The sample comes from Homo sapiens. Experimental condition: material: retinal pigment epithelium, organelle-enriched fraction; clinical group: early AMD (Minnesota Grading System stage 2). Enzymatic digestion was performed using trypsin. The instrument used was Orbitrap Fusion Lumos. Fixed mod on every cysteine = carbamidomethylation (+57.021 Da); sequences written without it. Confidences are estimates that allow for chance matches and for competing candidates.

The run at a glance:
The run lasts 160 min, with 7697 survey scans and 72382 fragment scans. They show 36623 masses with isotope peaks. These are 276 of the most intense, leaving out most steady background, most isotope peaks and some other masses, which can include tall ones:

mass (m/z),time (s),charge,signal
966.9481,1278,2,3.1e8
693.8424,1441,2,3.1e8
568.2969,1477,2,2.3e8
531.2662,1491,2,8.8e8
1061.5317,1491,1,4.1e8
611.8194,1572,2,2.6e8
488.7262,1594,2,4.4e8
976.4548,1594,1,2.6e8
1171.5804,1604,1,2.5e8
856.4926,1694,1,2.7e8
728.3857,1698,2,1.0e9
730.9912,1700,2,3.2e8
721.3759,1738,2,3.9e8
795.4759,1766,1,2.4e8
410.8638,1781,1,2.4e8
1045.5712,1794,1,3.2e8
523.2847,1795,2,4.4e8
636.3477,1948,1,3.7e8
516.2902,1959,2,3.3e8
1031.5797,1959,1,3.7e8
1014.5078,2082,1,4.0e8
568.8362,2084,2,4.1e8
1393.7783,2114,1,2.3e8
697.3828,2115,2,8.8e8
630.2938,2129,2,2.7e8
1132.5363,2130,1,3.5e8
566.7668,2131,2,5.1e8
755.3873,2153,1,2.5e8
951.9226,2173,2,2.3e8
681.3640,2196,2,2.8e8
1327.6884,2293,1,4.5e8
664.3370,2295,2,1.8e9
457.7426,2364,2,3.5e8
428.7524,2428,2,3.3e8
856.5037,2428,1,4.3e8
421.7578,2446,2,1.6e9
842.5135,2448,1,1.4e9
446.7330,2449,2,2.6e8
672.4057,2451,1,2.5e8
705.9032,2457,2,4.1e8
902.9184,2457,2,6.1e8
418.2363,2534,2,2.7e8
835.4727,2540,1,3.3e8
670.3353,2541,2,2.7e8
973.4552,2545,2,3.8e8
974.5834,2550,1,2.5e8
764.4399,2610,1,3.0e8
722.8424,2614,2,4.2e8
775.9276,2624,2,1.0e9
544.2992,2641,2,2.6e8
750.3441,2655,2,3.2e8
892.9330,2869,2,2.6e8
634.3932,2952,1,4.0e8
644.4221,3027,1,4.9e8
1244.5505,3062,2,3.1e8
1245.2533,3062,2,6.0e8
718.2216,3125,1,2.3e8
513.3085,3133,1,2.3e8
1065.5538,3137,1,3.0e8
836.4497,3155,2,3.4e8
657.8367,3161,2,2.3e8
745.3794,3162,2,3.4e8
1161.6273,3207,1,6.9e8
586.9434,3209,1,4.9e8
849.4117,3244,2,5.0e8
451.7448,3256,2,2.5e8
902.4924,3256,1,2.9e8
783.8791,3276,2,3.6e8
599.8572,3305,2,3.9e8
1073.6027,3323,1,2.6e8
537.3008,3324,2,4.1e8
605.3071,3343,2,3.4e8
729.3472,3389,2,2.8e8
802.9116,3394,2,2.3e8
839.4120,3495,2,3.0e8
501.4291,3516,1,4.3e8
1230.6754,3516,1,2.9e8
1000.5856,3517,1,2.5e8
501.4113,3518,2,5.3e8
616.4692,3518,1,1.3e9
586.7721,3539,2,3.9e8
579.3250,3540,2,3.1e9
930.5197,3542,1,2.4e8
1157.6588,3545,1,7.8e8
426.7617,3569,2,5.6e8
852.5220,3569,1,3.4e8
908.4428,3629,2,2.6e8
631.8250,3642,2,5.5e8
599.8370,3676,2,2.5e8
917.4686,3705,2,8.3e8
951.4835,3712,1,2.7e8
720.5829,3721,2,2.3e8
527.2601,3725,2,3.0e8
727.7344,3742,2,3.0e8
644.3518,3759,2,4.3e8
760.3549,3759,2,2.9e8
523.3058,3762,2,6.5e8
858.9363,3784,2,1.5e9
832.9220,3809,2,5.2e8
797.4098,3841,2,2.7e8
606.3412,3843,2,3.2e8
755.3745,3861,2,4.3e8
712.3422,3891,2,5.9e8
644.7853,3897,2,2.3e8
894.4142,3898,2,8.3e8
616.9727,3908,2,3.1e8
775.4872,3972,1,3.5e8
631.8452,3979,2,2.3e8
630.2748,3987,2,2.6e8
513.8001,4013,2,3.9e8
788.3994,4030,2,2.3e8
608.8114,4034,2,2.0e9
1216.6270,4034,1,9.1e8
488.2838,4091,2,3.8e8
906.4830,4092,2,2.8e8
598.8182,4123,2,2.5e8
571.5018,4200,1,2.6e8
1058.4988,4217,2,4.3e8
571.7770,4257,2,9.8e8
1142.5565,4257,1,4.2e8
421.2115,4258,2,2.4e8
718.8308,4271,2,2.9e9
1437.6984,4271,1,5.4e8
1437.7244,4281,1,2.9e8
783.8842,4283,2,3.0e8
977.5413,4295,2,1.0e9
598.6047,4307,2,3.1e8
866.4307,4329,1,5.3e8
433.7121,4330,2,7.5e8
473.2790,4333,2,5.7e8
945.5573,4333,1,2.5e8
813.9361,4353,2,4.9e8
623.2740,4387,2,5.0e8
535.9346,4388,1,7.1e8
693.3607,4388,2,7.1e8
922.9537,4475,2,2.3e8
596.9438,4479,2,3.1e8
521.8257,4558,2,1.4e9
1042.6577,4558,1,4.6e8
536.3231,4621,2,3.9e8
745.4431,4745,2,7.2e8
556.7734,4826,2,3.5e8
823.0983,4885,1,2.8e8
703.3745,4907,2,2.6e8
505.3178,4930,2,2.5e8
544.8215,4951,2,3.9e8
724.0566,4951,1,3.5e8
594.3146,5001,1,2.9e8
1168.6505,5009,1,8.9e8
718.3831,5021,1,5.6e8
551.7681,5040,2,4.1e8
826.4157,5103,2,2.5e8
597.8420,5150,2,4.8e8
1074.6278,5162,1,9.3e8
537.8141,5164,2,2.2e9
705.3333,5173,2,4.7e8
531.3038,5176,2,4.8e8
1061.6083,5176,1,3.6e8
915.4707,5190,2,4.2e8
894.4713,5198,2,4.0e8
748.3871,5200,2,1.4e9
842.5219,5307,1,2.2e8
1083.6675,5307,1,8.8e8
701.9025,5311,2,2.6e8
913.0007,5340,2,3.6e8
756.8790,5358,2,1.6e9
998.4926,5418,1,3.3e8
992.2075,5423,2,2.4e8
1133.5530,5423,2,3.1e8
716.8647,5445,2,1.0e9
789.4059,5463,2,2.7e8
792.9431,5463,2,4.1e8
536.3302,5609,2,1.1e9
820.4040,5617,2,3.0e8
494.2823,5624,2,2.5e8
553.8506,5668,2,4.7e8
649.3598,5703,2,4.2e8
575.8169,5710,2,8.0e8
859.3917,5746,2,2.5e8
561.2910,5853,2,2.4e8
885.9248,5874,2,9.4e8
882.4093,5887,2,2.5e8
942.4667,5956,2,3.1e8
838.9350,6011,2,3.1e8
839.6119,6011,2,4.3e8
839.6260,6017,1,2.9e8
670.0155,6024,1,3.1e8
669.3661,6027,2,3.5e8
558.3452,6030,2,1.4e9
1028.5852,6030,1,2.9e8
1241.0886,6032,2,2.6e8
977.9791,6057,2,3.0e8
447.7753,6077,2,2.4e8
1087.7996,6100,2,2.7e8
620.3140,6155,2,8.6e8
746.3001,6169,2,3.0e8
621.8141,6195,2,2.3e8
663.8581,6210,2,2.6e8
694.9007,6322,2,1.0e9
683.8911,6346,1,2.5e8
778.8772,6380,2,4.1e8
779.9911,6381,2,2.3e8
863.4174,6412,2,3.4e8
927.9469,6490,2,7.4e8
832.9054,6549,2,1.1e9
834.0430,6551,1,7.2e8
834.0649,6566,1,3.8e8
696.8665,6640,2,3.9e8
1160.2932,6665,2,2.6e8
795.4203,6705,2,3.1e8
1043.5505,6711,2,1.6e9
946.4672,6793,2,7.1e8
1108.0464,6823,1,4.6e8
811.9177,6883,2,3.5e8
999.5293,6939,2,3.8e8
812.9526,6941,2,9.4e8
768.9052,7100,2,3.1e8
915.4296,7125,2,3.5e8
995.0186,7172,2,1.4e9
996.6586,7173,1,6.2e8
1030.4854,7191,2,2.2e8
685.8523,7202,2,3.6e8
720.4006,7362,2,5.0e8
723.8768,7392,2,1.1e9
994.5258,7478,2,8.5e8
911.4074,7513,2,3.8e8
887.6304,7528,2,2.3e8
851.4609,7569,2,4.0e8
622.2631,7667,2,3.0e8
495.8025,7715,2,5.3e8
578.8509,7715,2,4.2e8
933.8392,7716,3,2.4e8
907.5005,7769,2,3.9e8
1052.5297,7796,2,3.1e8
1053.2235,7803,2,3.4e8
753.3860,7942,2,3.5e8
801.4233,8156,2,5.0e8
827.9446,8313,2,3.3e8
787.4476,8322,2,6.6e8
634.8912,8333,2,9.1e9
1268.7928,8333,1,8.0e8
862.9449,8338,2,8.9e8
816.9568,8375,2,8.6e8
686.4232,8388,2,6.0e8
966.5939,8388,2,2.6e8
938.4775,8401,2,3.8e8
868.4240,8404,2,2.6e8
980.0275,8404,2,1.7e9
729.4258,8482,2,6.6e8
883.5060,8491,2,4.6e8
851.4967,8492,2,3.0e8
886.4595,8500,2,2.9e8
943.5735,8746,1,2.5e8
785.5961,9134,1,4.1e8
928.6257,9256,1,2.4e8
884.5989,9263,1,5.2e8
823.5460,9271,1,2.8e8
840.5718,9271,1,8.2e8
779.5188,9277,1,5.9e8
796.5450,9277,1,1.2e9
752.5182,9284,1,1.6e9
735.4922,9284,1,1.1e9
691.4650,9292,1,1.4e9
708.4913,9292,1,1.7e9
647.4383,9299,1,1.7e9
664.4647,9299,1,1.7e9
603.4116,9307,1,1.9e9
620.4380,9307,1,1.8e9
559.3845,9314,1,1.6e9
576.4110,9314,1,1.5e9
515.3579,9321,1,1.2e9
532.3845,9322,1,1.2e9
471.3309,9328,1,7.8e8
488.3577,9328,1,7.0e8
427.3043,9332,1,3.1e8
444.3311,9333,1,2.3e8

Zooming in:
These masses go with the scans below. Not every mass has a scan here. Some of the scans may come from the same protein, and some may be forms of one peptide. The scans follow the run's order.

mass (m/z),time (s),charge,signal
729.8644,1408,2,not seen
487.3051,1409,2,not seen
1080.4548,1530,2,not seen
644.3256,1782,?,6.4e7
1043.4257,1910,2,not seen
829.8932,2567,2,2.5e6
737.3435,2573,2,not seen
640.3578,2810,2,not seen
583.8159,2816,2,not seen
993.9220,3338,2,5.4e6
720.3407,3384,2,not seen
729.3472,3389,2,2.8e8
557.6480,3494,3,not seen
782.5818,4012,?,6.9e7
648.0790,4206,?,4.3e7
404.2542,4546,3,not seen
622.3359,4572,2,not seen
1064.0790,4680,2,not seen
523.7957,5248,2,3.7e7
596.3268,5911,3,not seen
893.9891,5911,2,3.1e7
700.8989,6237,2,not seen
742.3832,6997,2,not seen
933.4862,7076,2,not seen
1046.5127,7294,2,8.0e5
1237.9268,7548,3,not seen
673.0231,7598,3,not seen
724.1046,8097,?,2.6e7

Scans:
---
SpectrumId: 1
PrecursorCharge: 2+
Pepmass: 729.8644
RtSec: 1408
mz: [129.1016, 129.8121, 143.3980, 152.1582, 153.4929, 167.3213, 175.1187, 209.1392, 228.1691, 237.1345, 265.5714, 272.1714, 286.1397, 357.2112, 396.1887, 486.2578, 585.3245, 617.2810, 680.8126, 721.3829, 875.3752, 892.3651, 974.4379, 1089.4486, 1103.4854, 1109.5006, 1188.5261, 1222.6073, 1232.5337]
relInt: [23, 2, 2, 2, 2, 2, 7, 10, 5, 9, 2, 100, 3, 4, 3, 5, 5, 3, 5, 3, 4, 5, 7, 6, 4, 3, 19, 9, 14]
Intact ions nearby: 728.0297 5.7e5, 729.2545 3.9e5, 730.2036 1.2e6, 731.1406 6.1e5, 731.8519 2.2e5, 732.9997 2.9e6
Interpretation: KVETPEGEVMSPR
Match confidence: highly likely, 90%
Could also be: nothing close
Fragment assignments: 175.12 is y1, 228.17 is b2, 272.17 is y2, 286.14 is int(GEV), 357.21 is b3

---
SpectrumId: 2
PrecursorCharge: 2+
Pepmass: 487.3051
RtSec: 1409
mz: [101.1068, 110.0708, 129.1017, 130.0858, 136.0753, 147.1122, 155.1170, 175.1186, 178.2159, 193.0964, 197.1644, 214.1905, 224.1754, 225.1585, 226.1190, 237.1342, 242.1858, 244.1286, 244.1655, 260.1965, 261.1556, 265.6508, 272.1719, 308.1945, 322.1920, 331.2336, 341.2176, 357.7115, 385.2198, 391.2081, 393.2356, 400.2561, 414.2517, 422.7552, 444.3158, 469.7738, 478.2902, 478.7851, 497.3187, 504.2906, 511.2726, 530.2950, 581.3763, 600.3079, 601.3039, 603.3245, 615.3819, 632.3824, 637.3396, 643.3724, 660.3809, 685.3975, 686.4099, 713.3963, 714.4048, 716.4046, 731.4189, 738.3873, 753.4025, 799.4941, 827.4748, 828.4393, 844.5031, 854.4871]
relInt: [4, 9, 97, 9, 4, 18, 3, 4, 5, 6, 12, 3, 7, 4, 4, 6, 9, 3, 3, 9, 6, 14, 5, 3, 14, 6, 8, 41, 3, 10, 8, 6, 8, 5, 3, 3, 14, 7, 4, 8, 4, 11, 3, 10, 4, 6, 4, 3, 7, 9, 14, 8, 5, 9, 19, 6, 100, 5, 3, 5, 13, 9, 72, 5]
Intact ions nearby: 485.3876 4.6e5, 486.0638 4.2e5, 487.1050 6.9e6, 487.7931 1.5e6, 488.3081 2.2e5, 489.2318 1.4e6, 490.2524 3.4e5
Interpretation: RVHHLALK
Match confidence: highly likely, 85%
Could also be: nothing close
Fragment assignments: 101.11 is Imm-K, 110.07 is Imm-H, 129.10 is y1-H2O, 130.09 is y1-NH3, 147.11 is y1, 260.20 is y2, 265.65 is b4 2+, 322.19 is b5 2+, 331.23 is y3, 357.71 is b6 2+, 393.24 is b3, 414.25 is b7 2+, 444.32 is y4, 530.30 is b4, 581.38 is y5, 615.38 is a5, 643.37 is b5
Likely co-fragmented peptide: KLAYRPPK/2 at m/z 486.80, with 242.19 is b2, 244.17 is y2, 341.22 is y3, 497.32 is y4, 632.38 is b5, 660.38 is y5, 731.42 is y6, 844.50 is y7

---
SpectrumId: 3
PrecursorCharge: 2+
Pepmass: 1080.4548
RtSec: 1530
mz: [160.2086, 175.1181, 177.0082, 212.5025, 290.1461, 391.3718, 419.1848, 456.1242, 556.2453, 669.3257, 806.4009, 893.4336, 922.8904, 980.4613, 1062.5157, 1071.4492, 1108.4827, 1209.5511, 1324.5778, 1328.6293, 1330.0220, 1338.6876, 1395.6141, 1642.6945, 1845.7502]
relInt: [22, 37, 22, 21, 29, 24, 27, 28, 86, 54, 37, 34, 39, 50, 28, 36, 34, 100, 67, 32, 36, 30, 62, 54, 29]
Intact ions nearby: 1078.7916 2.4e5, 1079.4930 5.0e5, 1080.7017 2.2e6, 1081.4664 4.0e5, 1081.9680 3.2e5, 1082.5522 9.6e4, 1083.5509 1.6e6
Interpretation: WETTSCADTQSSHLHEDR
Match confidence: almost certain, 99%
Could also be: nothing close
Fragment assignments: 175.12 is y1, 290.15 is y2, 419.18 is y3, 556.25 is y4, 669.33 is y5, 806.40 is y6, 893.43 is y7, 922.89 is y16 2+, 980.46 is y8, 1071.45 is precursor-H2O 2+, 1209.55 is y10, 1324.58 is y11, 1395.61 is y12, 1642.69 is y14

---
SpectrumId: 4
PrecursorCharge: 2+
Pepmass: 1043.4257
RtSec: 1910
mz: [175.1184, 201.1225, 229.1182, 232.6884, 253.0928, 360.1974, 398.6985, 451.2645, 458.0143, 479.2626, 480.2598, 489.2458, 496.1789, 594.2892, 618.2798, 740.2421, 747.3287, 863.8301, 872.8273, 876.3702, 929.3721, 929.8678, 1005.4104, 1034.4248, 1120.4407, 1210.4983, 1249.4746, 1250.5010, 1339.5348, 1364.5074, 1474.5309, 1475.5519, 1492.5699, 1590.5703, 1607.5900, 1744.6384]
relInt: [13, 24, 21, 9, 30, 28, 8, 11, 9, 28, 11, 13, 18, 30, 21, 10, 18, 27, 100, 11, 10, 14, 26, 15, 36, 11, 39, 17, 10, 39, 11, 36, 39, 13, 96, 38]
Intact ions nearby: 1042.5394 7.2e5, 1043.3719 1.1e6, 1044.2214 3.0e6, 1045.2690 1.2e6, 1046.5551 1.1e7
Interpretation: DLIHDQDEDEEEEEGQR
Match confidence: almost certain, 99%
Could also be: nothing close
Fragment assignments: 175.12 is y1, 201.12 is a2, 229.12 is b2, 253.09 is int(HD), 360.20 is y3, 451.26 is a4, 479.26 is b4, 489.25 is y4, 496.18 is int(HDQD), 594.29 is b5, 618.28 is y5, 747.33 is y6, 863.83 is b14 2+, 872.83 is y14 2+, 876.37 is y7, 929.37 is y15 2+, 929.87 is y15 2+ M+1, 1005.41 is y8, 1034.42 is precursor-H2O 2+, 1120.44 is y9, 1210.50 is b10, 1249.47 is y10, 1339.53 is b11, 1364.51 is y11, 1474.53 is y12-H2O, 1475.55 is y12-NH3, 1492.57 is y12, 1590.57 is y13-NH3, 1607.59 is y13, 1744.64 is y14

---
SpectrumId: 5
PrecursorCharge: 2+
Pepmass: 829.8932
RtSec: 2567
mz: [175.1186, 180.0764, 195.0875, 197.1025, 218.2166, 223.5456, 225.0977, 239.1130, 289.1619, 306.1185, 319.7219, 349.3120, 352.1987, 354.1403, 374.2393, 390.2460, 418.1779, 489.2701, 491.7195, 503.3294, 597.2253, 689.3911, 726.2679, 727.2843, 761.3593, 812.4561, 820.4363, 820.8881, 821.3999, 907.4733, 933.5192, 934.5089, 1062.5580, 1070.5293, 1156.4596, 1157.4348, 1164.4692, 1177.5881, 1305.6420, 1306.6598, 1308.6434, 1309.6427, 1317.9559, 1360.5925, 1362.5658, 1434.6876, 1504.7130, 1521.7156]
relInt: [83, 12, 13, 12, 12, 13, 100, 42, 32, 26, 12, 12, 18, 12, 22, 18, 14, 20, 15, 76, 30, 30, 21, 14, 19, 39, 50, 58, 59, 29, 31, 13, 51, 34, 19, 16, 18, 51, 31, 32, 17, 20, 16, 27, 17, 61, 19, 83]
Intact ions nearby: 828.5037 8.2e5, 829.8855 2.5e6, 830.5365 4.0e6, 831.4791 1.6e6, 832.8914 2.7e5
Interpretation: HSEQDELMADISKR
Match confidence: almost certain, 99%
Could also be: nothing close
Fragment assignments: 175.12 is y1, 197.10 is a2, 225.10 is b2, 354.14 is b3, 390.25 is y3, 503.33 is y4, 597.23 is b5, 689.39 is y6, 726.27 is b6, 761.36 is y13 2+, 820.44 is y7, 820.89 is precursor-H2O 2+, 933.52 is y8, 1062.56 is y9, 1156.46 is b10, 1177.59 is y10, 1305.64 is y11, 1434.69 is y12, 1521.72 is y13

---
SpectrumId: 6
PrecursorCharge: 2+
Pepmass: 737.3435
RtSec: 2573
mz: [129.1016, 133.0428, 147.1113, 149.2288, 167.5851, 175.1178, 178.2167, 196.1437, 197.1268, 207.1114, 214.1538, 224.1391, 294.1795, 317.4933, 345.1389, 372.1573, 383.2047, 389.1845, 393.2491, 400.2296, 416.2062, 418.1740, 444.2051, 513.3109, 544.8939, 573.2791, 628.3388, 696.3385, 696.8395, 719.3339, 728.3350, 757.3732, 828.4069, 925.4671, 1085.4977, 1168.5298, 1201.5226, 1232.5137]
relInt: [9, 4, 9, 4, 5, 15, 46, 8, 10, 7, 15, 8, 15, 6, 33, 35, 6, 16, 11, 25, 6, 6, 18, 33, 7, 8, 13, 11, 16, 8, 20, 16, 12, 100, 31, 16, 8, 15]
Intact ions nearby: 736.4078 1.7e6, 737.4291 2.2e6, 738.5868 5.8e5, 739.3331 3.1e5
Interpretation: QLM(ox)CPAEDLPQR
Match confidence: almost certain, 99%
Could also be: nothing close
Fragment assignments: 133.04 is Imm-C(cam), 175.12 is y1, 214.15 is a2, 224.14 is b2-H2O, 372.16 is b3-NH3, 383.20 is y3-NH3, 389.18 is b3, 400.23 is y3, 513.31 is y4, 628.34 is y5, 728.34 is precursor-H2O 2+, 757.37 is y6, 828.41 is y7, 925.47 is y8, 1085.50 is y9, 1168.53 is y10-CH4SO, 1232.51 is y10

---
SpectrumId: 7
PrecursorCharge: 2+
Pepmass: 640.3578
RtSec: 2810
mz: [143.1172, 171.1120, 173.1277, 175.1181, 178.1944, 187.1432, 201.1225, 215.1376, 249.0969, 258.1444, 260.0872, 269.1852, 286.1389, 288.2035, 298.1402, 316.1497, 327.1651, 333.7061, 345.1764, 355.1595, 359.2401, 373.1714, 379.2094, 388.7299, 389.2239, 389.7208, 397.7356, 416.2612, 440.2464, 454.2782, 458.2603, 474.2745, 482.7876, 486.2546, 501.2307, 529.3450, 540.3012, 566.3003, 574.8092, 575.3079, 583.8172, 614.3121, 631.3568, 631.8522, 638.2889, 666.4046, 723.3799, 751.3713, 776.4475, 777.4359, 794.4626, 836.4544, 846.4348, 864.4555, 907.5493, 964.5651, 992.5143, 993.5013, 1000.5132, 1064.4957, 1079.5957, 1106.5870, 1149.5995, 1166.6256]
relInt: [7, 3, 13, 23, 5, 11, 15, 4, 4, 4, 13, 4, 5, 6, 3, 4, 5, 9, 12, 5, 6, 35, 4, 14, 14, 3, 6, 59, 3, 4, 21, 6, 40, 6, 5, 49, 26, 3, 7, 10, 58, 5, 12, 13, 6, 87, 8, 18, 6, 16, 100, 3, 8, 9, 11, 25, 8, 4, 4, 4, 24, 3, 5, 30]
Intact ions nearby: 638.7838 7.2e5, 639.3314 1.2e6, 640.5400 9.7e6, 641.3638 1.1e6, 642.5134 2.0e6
Interpretation: ISDGIQHLGALR
Match confidence: almost certain, 99%
Could also be: nothing close
Fragment assignments: 143.12 is int(GI-CO), 171.11 is int(GI), 173.13 is a2, 175.12 is y1, 201.12 is b2, 260.09 is int(SDG), 286.14 is int(DGI), 288.20 is y2, 298.14 is b3-H2O, 316.15 is b3, 333.71 is y6 2+, 345.18 is a4, 355.16 is b4-H2O, 359.24 is y3, 373.17 is b4, 379.21 is int(IQH), 389.22 is y7-NH3 2+, 397.74 is y7 2+, 416.26 is y4, 454.28 is y8 2+, 458.26 is a5, 474.27 is y9-NH3 2+, 482.79 is y9 2+, 486.25 is b5, 529.35 is y5, 540.30 is y10 2+, 574.81 is y11-H2O 2+, 575.31 is y11-NH3 2+, 583.82 is y11 2+, 614.31 is b6, 631.36 is precursor-H2O 2+, 666.40 is y6, 723.38 is a7, 751.37 is b7, 777.44 is y7-NH3, 794.46 is y7, 864.46 is b8, 907.55 is y8, 964.57 is y9, 992.51 is b10, 1079.60 is y10, 1149.60 is y11-NH3, 1166.63 is y11

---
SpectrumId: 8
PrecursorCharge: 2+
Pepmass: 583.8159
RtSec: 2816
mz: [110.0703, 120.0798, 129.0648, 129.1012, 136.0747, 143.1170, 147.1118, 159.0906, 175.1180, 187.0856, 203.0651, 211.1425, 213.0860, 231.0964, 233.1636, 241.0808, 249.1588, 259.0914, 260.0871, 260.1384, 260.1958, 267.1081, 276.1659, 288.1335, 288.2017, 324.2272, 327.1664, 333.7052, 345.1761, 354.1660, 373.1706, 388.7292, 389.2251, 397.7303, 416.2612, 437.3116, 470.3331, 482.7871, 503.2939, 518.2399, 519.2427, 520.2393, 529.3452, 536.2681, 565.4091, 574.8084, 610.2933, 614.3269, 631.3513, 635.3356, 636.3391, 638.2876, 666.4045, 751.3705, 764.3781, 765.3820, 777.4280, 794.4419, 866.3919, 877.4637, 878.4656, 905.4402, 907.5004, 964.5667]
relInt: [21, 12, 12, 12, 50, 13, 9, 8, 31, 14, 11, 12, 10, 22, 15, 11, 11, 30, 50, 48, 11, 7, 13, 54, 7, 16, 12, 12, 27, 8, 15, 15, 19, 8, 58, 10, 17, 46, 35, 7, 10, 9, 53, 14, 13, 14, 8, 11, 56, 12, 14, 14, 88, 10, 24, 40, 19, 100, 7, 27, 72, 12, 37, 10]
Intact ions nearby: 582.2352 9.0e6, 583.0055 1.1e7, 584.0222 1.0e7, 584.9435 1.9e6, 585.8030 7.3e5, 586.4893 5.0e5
Relative to scan 7, this peptide measures about 113.08 Da lighter. The peaks in common include that scan's y2, y4, y5, y6, y6 2+, y7 2+, y9 and y9 2+. Moved by the same mass: scan 7's b3 to 203.07 (b2 here), b4 to 260.09 (b3 here), b5 to 373.17 (b4 here), b7 to 638.29 (b6 here), b8 to 751.37 (b7 here).
Interpretation: SDGIQHLGALR
Match confidence: almost certain, 99%
Could also be: nothing close
Fragment assignments: 110.07 is Imm-H, 175.12 is y1, 203.07 is b2, 260.09 is b3, 288.20 is y2, 333.71 is y6 2+, 345.18 is a4, 373.17 is b4, 389.23 is y7-NH3 2+, 397.73 is y7 2+, 416.26 is y4, 482.79 is y9 2+, 529.35 is y5, 574.81 is precursor-H2O 2+, 610.29 is a6, 638.29 is b6, 666.40 is y6, 751.37 is b7, 777.43 is y7-NH3, 964.57 is y9

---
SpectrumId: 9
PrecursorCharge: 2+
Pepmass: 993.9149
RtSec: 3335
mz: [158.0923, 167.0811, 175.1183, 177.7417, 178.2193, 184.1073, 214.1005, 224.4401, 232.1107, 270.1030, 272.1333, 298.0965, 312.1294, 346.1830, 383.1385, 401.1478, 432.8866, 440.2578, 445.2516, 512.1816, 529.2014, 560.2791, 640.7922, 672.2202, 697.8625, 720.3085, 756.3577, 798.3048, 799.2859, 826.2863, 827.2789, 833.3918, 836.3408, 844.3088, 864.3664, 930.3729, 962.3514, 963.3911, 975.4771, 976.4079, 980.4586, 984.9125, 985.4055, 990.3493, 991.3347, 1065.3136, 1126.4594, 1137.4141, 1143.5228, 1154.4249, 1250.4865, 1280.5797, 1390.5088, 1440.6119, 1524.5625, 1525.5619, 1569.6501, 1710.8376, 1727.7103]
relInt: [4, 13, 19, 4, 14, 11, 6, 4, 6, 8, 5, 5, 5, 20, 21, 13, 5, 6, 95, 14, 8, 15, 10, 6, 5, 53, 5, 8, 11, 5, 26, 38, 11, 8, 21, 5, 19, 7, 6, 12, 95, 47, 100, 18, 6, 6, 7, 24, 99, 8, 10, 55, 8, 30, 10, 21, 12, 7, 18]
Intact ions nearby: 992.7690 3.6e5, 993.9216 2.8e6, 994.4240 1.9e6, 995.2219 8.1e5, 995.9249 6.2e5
Interpretation: QMGTECHYFICDVGNR
Match confidence: almost certain, 99%
Could also be: nothing close
Fragment assignments: 158.09 is y1-NH3, 175.12 is y1, 232.11 is a2, 270.10 is int(CH-CO), 272.13 is y2-NH3, 298.10 is int(CH), 346.18 is y3, 401.15 is b4-NH3, 445.25 is y4, 529.20 is b5-H2O, 560.28 is y5, 640.79 is y10 2+, 720.31 is y6, 826.29 is b7-H2O, 827.28 is b7-NH3, 833.39 is y7, 844.31 is b7, 864.37 is y14 2+, 980.46 is y8, 984.91 is precursor-H2O 2+, 985.41 is precursor-NH3 2+, 990.35 is b8-NH3, 1137.41 is b9-NH3, 1143.52 is y9, 1154.42 is b9, 1250.49 is b10-NH3, 1280.58 is y10, 1440.61 is y11, 1524.56 is b12-H2O, 1525.56 is b12-NH3, 1569.65 is y12, 1727.71 is y14

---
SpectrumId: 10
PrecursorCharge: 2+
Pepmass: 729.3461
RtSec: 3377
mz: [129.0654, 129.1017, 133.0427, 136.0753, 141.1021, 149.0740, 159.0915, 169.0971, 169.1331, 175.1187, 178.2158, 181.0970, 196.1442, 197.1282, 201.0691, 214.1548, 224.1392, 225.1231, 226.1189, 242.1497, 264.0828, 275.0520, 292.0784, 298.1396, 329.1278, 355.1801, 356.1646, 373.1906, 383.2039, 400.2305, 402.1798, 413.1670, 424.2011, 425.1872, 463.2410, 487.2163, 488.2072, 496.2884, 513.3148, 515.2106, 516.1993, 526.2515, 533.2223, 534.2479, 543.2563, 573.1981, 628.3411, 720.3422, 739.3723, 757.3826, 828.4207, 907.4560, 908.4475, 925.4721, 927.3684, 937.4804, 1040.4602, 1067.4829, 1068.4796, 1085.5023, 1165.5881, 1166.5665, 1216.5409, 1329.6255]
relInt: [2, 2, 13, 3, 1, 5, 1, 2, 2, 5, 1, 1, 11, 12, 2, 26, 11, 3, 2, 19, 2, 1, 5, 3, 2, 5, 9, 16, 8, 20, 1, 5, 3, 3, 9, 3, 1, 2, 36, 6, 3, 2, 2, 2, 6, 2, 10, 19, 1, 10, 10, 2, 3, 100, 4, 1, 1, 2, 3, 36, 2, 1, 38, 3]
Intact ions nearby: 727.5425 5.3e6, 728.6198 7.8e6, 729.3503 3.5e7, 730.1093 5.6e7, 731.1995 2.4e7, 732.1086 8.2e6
Relative to scan 6, this peptide measures about 15.99 Da lighter. The peaks in common include scan 6's y1, y3, y4, y5, y6, y7, y8 and y9. Moved by the same mass: that scan's b3 to 373.19, y10 to 1216.54.
Interpretation: QLMCPAEDLPQR
Match confidence: almost certain, 99%
Could also be: nothing close
Fragment assignments: 133.04 is Imm-C(cam), 141.10 is int(PA-CO), 169.10 is int(PA), 175.12 is y1, 214.15 is a2, 224.14 is b2-H2O, 225.12 is b2-NH3, 226.12 is int(PQ), 242.15 is b2, 264.08 is int(MC-CO), 292.08 is int(MC), 298.14 is int(PAE), 329.13 is int(CPA), 355.18 is b3-H2O, 356.16 is b3-NH3, 373.19 is b3, 383.20 is y3-NH3, 400.23 is y3, 413.17 is int(PAED), 463.24 is y8 2+, 496.29 is y4-NH3, 513.31 is y4, 515.21 is b4-H2O, 516.20 is b4-NH3, 526.25 is int(PAEDL), 533.22 is b4, 534.25 is y9-H2O 2+, 543.26 is y9 2+, 628.34 is y5, 720.34 is precursor-H2O 2+, 739.37 is y6-H2O, 757.38 is y6, 828.42 is y7, 907.46 is y8-H2O, 908.45 is y8-NH3, 925.47 is y8, 927.37 is b8-H2O, 1040.46 is b9-H2O, 1068.48 is y9-NH3, 1085.50 is y9, 1216.54 is y10, 1329.63 is y11

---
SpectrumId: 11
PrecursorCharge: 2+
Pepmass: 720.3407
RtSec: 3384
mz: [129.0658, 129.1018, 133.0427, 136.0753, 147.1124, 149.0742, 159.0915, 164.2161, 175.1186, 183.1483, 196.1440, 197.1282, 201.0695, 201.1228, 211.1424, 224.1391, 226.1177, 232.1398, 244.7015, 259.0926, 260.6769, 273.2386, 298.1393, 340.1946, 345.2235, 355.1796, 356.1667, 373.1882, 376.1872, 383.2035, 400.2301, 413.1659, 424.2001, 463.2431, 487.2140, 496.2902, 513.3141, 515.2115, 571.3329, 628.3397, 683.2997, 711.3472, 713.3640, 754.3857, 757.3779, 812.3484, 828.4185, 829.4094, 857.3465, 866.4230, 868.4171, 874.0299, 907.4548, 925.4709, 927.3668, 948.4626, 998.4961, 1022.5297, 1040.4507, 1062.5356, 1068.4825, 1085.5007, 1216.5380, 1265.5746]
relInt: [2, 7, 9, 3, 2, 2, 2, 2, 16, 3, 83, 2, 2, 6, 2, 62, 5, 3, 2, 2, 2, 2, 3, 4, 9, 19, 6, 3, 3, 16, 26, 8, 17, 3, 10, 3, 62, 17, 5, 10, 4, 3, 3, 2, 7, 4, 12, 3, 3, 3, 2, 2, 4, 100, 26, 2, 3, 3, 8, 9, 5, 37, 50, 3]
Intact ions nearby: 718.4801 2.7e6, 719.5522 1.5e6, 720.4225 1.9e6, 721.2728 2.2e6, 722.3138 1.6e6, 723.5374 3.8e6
Interpretation: no reliable match

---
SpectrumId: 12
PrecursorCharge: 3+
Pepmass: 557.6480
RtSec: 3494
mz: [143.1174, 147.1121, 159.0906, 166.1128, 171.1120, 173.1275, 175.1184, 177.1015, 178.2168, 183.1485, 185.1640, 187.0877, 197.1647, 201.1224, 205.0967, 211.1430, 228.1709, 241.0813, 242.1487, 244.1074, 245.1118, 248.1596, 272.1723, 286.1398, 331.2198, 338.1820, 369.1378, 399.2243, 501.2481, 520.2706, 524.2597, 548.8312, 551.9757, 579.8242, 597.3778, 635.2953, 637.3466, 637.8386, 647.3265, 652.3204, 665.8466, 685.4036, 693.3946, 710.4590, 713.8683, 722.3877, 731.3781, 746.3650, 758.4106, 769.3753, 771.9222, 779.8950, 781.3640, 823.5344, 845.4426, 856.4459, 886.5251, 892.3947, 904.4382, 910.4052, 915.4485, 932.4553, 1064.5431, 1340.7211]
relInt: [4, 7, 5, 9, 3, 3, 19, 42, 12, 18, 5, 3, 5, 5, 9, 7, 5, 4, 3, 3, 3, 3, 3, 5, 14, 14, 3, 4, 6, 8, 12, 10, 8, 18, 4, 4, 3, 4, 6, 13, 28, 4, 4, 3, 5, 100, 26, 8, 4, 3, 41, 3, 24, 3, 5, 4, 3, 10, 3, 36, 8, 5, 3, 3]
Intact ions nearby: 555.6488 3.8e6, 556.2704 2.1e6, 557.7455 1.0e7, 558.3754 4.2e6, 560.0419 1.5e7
Interpretation: KVLGDLIFNQPDRR
Match confidence: almost certain, 99%
Could also be: nothing close
Fragment assignments: 143.12 is int(LG-CO), 166.11 is y2 2+, 171.11 is int(LG), 175.12 is y1, 211.14 is b2-NH3, 228.17 is b2, 286.14 is int(LGD), 331.22 is y2, 399.22 is int(LGDL), 551.98 is precursor-NH3 3+, 579.82 is y9 2+, 665.85 is y11 2+, 713.87 is y12-NH3 2+, 722.39 is y12 2+, 771.92 is y13 2+, 915.45 is y7-NH3, 1340.72 is b12

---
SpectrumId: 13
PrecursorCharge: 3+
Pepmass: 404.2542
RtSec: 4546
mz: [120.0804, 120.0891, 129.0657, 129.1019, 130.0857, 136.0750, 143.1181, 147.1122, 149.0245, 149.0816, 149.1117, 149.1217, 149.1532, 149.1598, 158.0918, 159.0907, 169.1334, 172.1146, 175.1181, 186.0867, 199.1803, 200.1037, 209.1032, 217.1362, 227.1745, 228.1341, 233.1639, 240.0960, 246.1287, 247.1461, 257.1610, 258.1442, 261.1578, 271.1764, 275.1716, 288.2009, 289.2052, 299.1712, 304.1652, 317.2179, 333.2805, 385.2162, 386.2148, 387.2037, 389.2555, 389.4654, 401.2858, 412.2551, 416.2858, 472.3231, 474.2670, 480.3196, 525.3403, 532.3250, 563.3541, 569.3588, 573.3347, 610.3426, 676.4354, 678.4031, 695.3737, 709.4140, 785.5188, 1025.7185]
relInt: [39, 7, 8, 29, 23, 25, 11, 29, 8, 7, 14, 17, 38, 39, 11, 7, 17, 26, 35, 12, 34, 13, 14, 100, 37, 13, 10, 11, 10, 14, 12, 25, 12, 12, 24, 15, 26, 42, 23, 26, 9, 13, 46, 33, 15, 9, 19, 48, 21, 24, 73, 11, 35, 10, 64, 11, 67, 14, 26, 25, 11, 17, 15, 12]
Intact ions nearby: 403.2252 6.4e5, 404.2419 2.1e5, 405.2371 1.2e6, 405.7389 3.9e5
Interpretation: IILNALVAQQK
Match confidence: almost certain, 99%
Could also be: nothing close
Fragment assignments: 129.10 is y1-H2O, 130.09 is y1-NH3, 147.11 is y1, 199.18 is a2, 227.17 is b2, 257.16 is y2-H2O, 258.14 is y2-NH3, 275.17 is y2, 299.17 is int(LNA), 385.22 is y3-H2O, 412.26 is int(ILNA), 474.27 is y4, 525.34 is b5, 573.33 is y5

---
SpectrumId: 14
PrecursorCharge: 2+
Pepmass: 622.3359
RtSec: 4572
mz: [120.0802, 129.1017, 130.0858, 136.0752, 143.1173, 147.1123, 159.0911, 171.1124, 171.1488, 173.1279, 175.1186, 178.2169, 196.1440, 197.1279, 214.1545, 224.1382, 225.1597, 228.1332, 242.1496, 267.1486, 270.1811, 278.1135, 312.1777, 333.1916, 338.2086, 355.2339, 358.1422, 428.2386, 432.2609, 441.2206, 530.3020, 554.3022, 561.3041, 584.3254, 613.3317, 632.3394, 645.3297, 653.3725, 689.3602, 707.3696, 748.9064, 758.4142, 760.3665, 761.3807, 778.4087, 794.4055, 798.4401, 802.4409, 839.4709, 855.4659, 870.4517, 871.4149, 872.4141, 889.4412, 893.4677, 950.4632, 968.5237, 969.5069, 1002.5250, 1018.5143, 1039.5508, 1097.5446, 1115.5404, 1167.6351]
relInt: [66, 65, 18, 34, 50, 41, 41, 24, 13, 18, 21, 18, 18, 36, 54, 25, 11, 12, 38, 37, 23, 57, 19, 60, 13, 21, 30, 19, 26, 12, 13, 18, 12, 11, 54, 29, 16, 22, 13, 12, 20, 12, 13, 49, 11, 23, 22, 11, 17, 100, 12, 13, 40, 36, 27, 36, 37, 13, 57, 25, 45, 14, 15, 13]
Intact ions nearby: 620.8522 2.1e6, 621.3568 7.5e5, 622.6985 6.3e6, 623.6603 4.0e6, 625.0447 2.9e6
Interpretation: QLLQEAEVWK
Match confidence: almost certain, 99%
Could also be: nothing close
Fragment assignments: 129.10 is y1-H2O, 130.09 is y1-NH3, 147.11 is y1, 159.09 is Imm-W, 214.15 is a2, 224.14 is b2-H2O, 242.15 is b2, 333.19 is y2, 338.21 is b3-NH3, 355.23 is b3, 432.26 is y3, 561.30 is y4, 613.33 is precursor-H2O 2+, 632.34 is y5, 761.38 is y6, 794.41 is b7-H2O, 872.41 is y7-NH3, 889.44 is y7, 893.47 is b8-H2O, 1002.53 is y8

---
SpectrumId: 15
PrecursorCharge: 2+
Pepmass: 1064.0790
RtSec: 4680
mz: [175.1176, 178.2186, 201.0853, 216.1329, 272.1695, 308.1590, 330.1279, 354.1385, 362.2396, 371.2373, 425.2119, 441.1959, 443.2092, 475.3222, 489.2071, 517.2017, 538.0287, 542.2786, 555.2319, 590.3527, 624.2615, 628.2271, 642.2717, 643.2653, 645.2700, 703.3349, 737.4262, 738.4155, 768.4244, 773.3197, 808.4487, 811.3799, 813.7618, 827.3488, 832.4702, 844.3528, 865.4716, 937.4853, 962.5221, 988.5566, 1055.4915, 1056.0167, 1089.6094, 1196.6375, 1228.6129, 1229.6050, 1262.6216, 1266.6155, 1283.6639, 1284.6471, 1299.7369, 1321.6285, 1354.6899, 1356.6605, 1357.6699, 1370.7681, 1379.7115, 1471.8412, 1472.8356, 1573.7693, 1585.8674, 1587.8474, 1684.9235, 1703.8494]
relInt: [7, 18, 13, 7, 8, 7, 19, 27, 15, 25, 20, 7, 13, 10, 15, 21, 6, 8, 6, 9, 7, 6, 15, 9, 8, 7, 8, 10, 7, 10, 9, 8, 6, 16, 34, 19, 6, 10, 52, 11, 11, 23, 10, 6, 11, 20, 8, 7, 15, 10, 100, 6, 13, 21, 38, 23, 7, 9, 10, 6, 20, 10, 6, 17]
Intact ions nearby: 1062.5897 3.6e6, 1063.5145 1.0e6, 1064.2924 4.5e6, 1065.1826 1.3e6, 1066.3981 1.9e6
Interpretation: AEELVNTAPLTGVPQHVPVR
Match confidence: almost certain, 99%
Could also be: nothing close
Fragment assignments: 175.12 is y1, 201.09 is b2, 330.13 is b3, 371.24 is y3, 443.21 is b4, 542.28 is b5, 811.38 is b8-NH3, 832.47 is y7, 988.56 is y9, 1089.61 is y10, 1299.74 is y12, 1370.77 is y13, 1471.84 is y14, 1472.84 is y14 M+1, 1585.87 is y15, 1684.92 is y16

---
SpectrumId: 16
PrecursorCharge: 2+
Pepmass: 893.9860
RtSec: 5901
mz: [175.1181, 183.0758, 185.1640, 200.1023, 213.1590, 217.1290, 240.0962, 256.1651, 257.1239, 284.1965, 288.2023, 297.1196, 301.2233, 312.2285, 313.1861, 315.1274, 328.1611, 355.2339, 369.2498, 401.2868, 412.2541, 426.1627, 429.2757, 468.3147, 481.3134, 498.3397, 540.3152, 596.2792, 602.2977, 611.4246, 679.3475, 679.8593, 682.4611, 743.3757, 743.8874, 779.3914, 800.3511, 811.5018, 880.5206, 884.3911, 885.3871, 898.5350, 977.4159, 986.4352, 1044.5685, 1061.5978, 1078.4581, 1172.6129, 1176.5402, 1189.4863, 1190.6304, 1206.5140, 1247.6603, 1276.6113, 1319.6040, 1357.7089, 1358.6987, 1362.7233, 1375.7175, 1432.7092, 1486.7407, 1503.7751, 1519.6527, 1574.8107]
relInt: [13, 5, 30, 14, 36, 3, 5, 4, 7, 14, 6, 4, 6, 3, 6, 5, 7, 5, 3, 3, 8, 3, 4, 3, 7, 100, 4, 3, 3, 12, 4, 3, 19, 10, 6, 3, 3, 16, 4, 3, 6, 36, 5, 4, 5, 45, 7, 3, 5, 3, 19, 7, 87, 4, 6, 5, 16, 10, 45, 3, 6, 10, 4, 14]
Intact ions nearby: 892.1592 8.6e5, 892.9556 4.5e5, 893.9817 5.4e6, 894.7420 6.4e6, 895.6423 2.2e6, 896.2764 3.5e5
Interpretation: VLAQQGEYSEAIPILR
Match confidence: almost certain, 99%
Could also be: nothing close
Fragment assignments: 175.12 is y1, 185.16 is a2, 200.10 is int(AQ), 213.16 is b2, 257.12 is int(QQ), 284.20 is b3, 288.20 is y2, 297.12 is int(QGE-H2O), 313.19 is int(LAQ), 315.13 is int(QGE), 328.16 is int(AQQ), 401.29 is y3, 412.25 is b4, 481.31 is y4-NH3, 498.34 is y4, 540.32 is b5, 611.42 is y5, 682.46 is y6, 779.39 is y14-NH3 2+, 811.50 is y7, 880.52 is y8-H2O, 898.54 is y8, 1044.57 is y9-NH3, 1061.60 is y9, 1176.54 is b11, 1190.63 is y10, 1247.66 is y11, 1357.71 is y12-H2O, 1358.70 is y12-NH3, 1375.72 is y12, 1486.74 is y13-NH3, 1503.78 is y13, 1574.81 is y14
Likely co-fragmented peptide: VIAALLQTMEDQGNQR/2 at m/z 893.96, with 355.23 is b4, 468.31 is b5, 602.30 is y5, 1078.46 is y9, 1206.51 is y10, 1319.60 is y11

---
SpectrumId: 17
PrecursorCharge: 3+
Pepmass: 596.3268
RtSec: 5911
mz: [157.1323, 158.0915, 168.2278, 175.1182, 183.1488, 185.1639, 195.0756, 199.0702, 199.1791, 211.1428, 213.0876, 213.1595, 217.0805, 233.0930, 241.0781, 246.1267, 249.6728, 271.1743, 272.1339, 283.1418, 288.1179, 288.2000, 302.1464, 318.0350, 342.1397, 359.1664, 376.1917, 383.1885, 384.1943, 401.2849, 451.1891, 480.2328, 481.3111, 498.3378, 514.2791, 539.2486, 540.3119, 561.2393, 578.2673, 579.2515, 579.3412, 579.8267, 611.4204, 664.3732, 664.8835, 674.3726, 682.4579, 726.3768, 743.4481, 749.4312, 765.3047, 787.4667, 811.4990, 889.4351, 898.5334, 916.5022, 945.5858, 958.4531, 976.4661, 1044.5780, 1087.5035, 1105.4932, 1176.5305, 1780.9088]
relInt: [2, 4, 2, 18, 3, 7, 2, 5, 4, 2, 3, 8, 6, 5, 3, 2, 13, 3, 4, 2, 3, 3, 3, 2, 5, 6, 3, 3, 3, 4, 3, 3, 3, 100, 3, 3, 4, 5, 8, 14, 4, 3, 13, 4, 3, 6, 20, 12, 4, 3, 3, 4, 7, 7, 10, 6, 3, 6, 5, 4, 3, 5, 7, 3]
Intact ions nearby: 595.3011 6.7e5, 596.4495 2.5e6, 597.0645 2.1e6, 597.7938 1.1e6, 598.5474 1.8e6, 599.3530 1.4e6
The same neutral mass as scan 16, at another charge and at about the same time. The peaks in common include scan 16's y1, y2, y3, y4, y5, y6, y7 and y8.
Interpretation: VLAQQGEYSEAIPILR
Match confidence: almost certain, 99%
Could also be: nothing close
Fragment assignments: 158.09 is y1-NH3, 175.12 is y1, 183.15 is int(IP-CO), 185.16 is a2, 199.07 is int(SE-H2O), 211.14 is int(IP), 213.16 is b2, 217.08 is int(SE), 249.67 is y4 2+, 271.17 is y2-NH3, 288.12 is int(SEA), 288.20 is y2, 401.28 is y3, 481.31 is y4-NH3, 498.34 is y4, 540.31 is b5, 611.42 is y5, 682.46 is y6, 726.38 is b7, 811.50 is y7, 889.44 is b8, 898.53 is y8, 958.45 is b9-H2O, 976.47 is b9, 1087.50 is b10-H2O

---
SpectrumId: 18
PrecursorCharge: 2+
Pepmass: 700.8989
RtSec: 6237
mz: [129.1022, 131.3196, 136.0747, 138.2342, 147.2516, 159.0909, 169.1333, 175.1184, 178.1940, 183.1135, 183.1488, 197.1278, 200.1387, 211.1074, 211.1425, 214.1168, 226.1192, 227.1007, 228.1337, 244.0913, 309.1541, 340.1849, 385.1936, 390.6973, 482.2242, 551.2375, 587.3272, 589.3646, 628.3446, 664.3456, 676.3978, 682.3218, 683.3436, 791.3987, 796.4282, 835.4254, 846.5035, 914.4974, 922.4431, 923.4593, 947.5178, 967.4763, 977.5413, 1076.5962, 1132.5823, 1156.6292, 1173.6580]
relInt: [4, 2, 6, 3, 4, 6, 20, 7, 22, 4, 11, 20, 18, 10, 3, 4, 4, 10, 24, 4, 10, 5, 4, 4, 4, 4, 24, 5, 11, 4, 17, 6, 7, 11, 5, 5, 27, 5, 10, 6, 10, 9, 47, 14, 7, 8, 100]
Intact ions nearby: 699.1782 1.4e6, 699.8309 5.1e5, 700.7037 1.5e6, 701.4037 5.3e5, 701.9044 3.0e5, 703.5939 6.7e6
Interpretation: VQPVMGISLTLSR
Match confidence: almost certain, 99%
Could also be: nothing close
Fragment assignments: 169.13 is int(PV-CO), 175.12 is y1, 197.13 is int(PV), 200.14 is a2, 211.11 is b2-NH3, 226.12 is int(QP), 228.13 is b2, 587.33 is y11 2+, 589.36 is y5, 676.40 is y6, 846.50 is y8, 977.54 is y9, 1076.60 is y10, 1156.63 is y11-NH3, 1173.66 is y11

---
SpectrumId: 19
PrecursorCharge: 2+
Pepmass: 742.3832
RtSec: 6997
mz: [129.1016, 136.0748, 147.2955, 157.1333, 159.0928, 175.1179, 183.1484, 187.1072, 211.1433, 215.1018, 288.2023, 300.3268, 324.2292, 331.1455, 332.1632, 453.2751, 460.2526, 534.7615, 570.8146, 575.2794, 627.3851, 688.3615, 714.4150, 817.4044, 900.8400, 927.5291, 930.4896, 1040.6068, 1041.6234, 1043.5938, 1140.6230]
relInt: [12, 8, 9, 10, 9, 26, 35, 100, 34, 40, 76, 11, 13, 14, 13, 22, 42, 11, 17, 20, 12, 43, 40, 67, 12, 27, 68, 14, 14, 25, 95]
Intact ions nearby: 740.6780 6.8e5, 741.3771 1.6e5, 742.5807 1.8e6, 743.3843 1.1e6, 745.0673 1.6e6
Interpretation: DVEPLLEIDGDIR
Match confidence: almost certain, 99%
Could also be: nothing close
Fragment assignments: 175.12 is y1, 183.15 is int(PL-CO), 187.11 is a2, 211.14 is int(PL), 215.10 is b2, 288.20 is y2, 324.23 is int(PLL), 460.25 is y4, 570.81 is y10 2+, 575.28 is y5, 688.36 is y6, 817.40 is y7, 930.49 is y8, 1140.62 is y10
Likely co-fragmented peptide: VACLLNVPIESLR/2 at m/z 742.42, with 331.15 is b3, 714.42 is y6, 927.53 is y8, 1040.61 is y9

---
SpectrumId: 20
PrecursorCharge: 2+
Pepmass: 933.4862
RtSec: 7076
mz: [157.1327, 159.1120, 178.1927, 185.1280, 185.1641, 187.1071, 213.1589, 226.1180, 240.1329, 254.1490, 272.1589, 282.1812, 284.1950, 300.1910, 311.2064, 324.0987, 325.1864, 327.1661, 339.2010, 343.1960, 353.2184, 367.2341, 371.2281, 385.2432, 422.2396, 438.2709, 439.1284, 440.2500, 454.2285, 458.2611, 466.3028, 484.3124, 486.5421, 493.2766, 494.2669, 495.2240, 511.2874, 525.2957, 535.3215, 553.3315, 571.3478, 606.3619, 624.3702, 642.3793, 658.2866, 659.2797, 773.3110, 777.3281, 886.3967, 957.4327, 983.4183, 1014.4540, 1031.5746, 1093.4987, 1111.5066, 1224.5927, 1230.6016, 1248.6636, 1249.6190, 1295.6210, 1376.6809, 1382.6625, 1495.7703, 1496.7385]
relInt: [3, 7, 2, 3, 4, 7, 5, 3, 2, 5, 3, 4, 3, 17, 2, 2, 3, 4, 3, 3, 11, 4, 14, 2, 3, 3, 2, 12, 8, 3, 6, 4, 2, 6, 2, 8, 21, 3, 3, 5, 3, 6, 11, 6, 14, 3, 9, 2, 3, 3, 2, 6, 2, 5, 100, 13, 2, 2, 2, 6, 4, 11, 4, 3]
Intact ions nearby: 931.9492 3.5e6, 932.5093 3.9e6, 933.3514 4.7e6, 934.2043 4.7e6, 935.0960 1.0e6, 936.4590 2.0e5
Interpretation: SVLALSAIPGAIDYCTSK
Match confidence: almost certain, 99%
Could also be: nothing close
Fragment assignments: 157.13 is int(LA-CO), 159.11 is a2, 185.13 is int(LA), 185.16 is int(VL-CO), 187.11 is b2, 213.16 is int(VL), 226.12 is int(PGA), 254.15 is int(ALS-H2O), 272.16 is int(ALS), 282.18 is b3-H2O, 284.20 is int(VLA), 300.19 is b3, 324.10 is int(YC), 339.20 is int(AIPG), 343.20 is int(ALSA), 353.22 is b4-H2O, 371.23 is b4, 385.24 is int(LALS), 439.13 is int(DYC), 454.23 is int(PGAID), 466.30 is b5-H2O, 484.31 is b5, 495.22 is y4, 553.33 is b6-H2O, 571.35 is b6, 624.37 is b7-H2O, 642.38 is b7, 658.29 is y5, 773.31 is y6, 886.40 is y7, 957.43 is y8, 1014.45 is y9, 1093.50 is y10-H2O, 1111.51 is y10, 1224.59 is y11, 1295.62 is y12, 1382.66 is y13

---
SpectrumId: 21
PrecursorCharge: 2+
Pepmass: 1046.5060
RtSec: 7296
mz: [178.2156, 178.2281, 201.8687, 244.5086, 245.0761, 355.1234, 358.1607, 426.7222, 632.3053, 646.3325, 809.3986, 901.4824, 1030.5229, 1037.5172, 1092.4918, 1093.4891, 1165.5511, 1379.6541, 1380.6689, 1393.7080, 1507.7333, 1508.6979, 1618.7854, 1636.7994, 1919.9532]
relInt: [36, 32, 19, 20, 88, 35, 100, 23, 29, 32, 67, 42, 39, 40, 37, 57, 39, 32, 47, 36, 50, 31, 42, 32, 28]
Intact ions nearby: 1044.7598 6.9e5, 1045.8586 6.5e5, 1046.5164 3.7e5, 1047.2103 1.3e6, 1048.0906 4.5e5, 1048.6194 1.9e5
Interpretation: EDLVQQDVQDLYEAGELK
Match confidence: highly likely, 90%
Could also be: nothing close
Fragment assignments: 245.08 is b2, 358.16 is b3, 646.33 is y6, 809.40 is y7, 1037.52 is y9, 1165.55 is y10, 1379.65 is y12, 1380.67 is y12 M+1, 1507.73 is y13, 1618.79 is y14-NH3

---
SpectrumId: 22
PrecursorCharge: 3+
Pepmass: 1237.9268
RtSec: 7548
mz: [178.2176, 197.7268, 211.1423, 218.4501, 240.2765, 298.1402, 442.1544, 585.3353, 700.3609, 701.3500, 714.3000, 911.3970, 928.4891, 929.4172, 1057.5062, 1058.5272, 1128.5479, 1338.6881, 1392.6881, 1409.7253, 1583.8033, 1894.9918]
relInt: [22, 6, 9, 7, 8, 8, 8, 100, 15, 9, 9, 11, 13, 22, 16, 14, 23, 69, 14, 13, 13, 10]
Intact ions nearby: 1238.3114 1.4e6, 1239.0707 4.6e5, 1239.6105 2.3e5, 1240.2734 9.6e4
Interpretation: AEPMPSASSAPPASSLYSSPVNSSAPLAEDIDPELAR
Match confidence: highly likely, 90%
Could also be: nothing close
Fragment assignments: 211.14 is int(PL), 298.14 is b3, 585.34 is y5, 700.36 is y6, 911.40 is b10-H2O, 928.49 is y8, 929.42 is b10, 1057.51 is y9, 1128.55 is y10, 1338.69 is y12, 1392.69 is y13-NH3, 1409.73 is y13, 1583.80 is y15

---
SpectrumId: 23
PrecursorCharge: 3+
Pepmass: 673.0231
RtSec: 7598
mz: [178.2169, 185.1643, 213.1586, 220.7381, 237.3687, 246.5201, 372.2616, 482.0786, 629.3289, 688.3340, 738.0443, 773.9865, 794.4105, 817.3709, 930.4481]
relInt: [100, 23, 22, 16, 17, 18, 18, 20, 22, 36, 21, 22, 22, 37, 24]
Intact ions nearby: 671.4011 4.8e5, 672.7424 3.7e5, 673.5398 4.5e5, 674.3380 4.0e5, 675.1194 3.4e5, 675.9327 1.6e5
Interpretation: IVEVFGTEVLLENGDINR
Match confidence: about even, 60%
Could also be: nothing close
Fragment assignments: 185.16 is a2, 213.16 is b2, 688.33 is y6, 817.37 is y7, 930.45 is y8

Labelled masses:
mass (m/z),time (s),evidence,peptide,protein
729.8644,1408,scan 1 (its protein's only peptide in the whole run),KVETPEGEVMSPR,CCDC180 (rests on one peptide)
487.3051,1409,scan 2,RVHHLALK,GPR107
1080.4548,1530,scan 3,WETTSCADTQSSHLHEDR,TAPBPL
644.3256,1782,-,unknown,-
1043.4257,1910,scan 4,DLIHDQDEDEEEEEGQR,NSFL1C
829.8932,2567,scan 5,HSEQDELMADISKR,MIA2
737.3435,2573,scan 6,QLM(ox)CPAEDLPQR,SLC6A13
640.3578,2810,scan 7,ISDGIQHLGALR,SLC6A13
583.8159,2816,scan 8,SDGIQHLGALR,SLC6A13
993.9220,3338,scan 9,QMGTECHYFICDVGNR,DHRS3
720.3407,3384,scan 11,unknown,-
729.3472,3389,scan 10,QLMCPAEDLPQR,SLC6A13
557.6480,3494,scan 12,KVLGDLIFNQPDRR,DCAKD
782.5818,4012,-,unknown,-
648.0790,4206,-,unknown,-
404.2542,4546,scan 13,IILNALVAQQK,LPGAT1
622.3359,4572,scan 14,QLLQEAEVWK,MIA2 (or a close relative)
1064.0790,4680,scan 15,AEELVNTAPLTGVPQHVPVR,TMEM132A
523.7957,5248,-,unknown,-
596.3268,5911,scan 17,VLAQQGEYSEAIPILR,FKBP8
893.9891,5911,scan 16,VLAQQGEYSEAIPILR,FKBP8
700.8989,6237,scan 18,VQPVMGISLTLSR,TMEM132A
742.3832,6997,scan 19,DVEPLLEIDGDIR,KIDINS220
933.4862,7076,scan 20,SVLALSAIPGAIDYCTSK,DHRS3
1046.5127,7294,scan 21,EDLVQQDVQDLYEAGELK,ANXA6
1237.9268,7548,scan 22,AEPMPSASSAPPASSLYSSPVNSSAPLAEDIDPELAR,HGS
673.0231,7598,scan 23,IVEVFGTEVLLENGDINR (uncertain),"DCAKD, if the peptide is right"
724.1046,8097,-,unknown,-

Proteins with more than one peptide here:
- Scans 5 and 14: 2 peptides of Melanoma inhibitory activity protein 2 (MIA2, Q96PC5). These scans cover residues 767-780 and 832-841 of its 1412 residues. 1 of the peptides could also come from a close relative.
- Scans 6, 7, 8 and 10: 3 peptides of Sodium- and chloride-dependent GABA transporter 2 (SLC6A13, Q9NSD5). These scans cover residues 194-205 and 566-577 of its 602 residues.
- Scans 9 and 20: 2 peptides of Short-chain dehydrogenase/reductase 3 (DHRS3, O75911). These scans cover residues 85-100 and 175-192 of its 302 residues.
- Scans 15 and 18: 2 peptides of Transmembrane protein 132A (TMEM132A, Q24JP5). These scans cover residues 405-424 and 641-653 of its 1023 residues.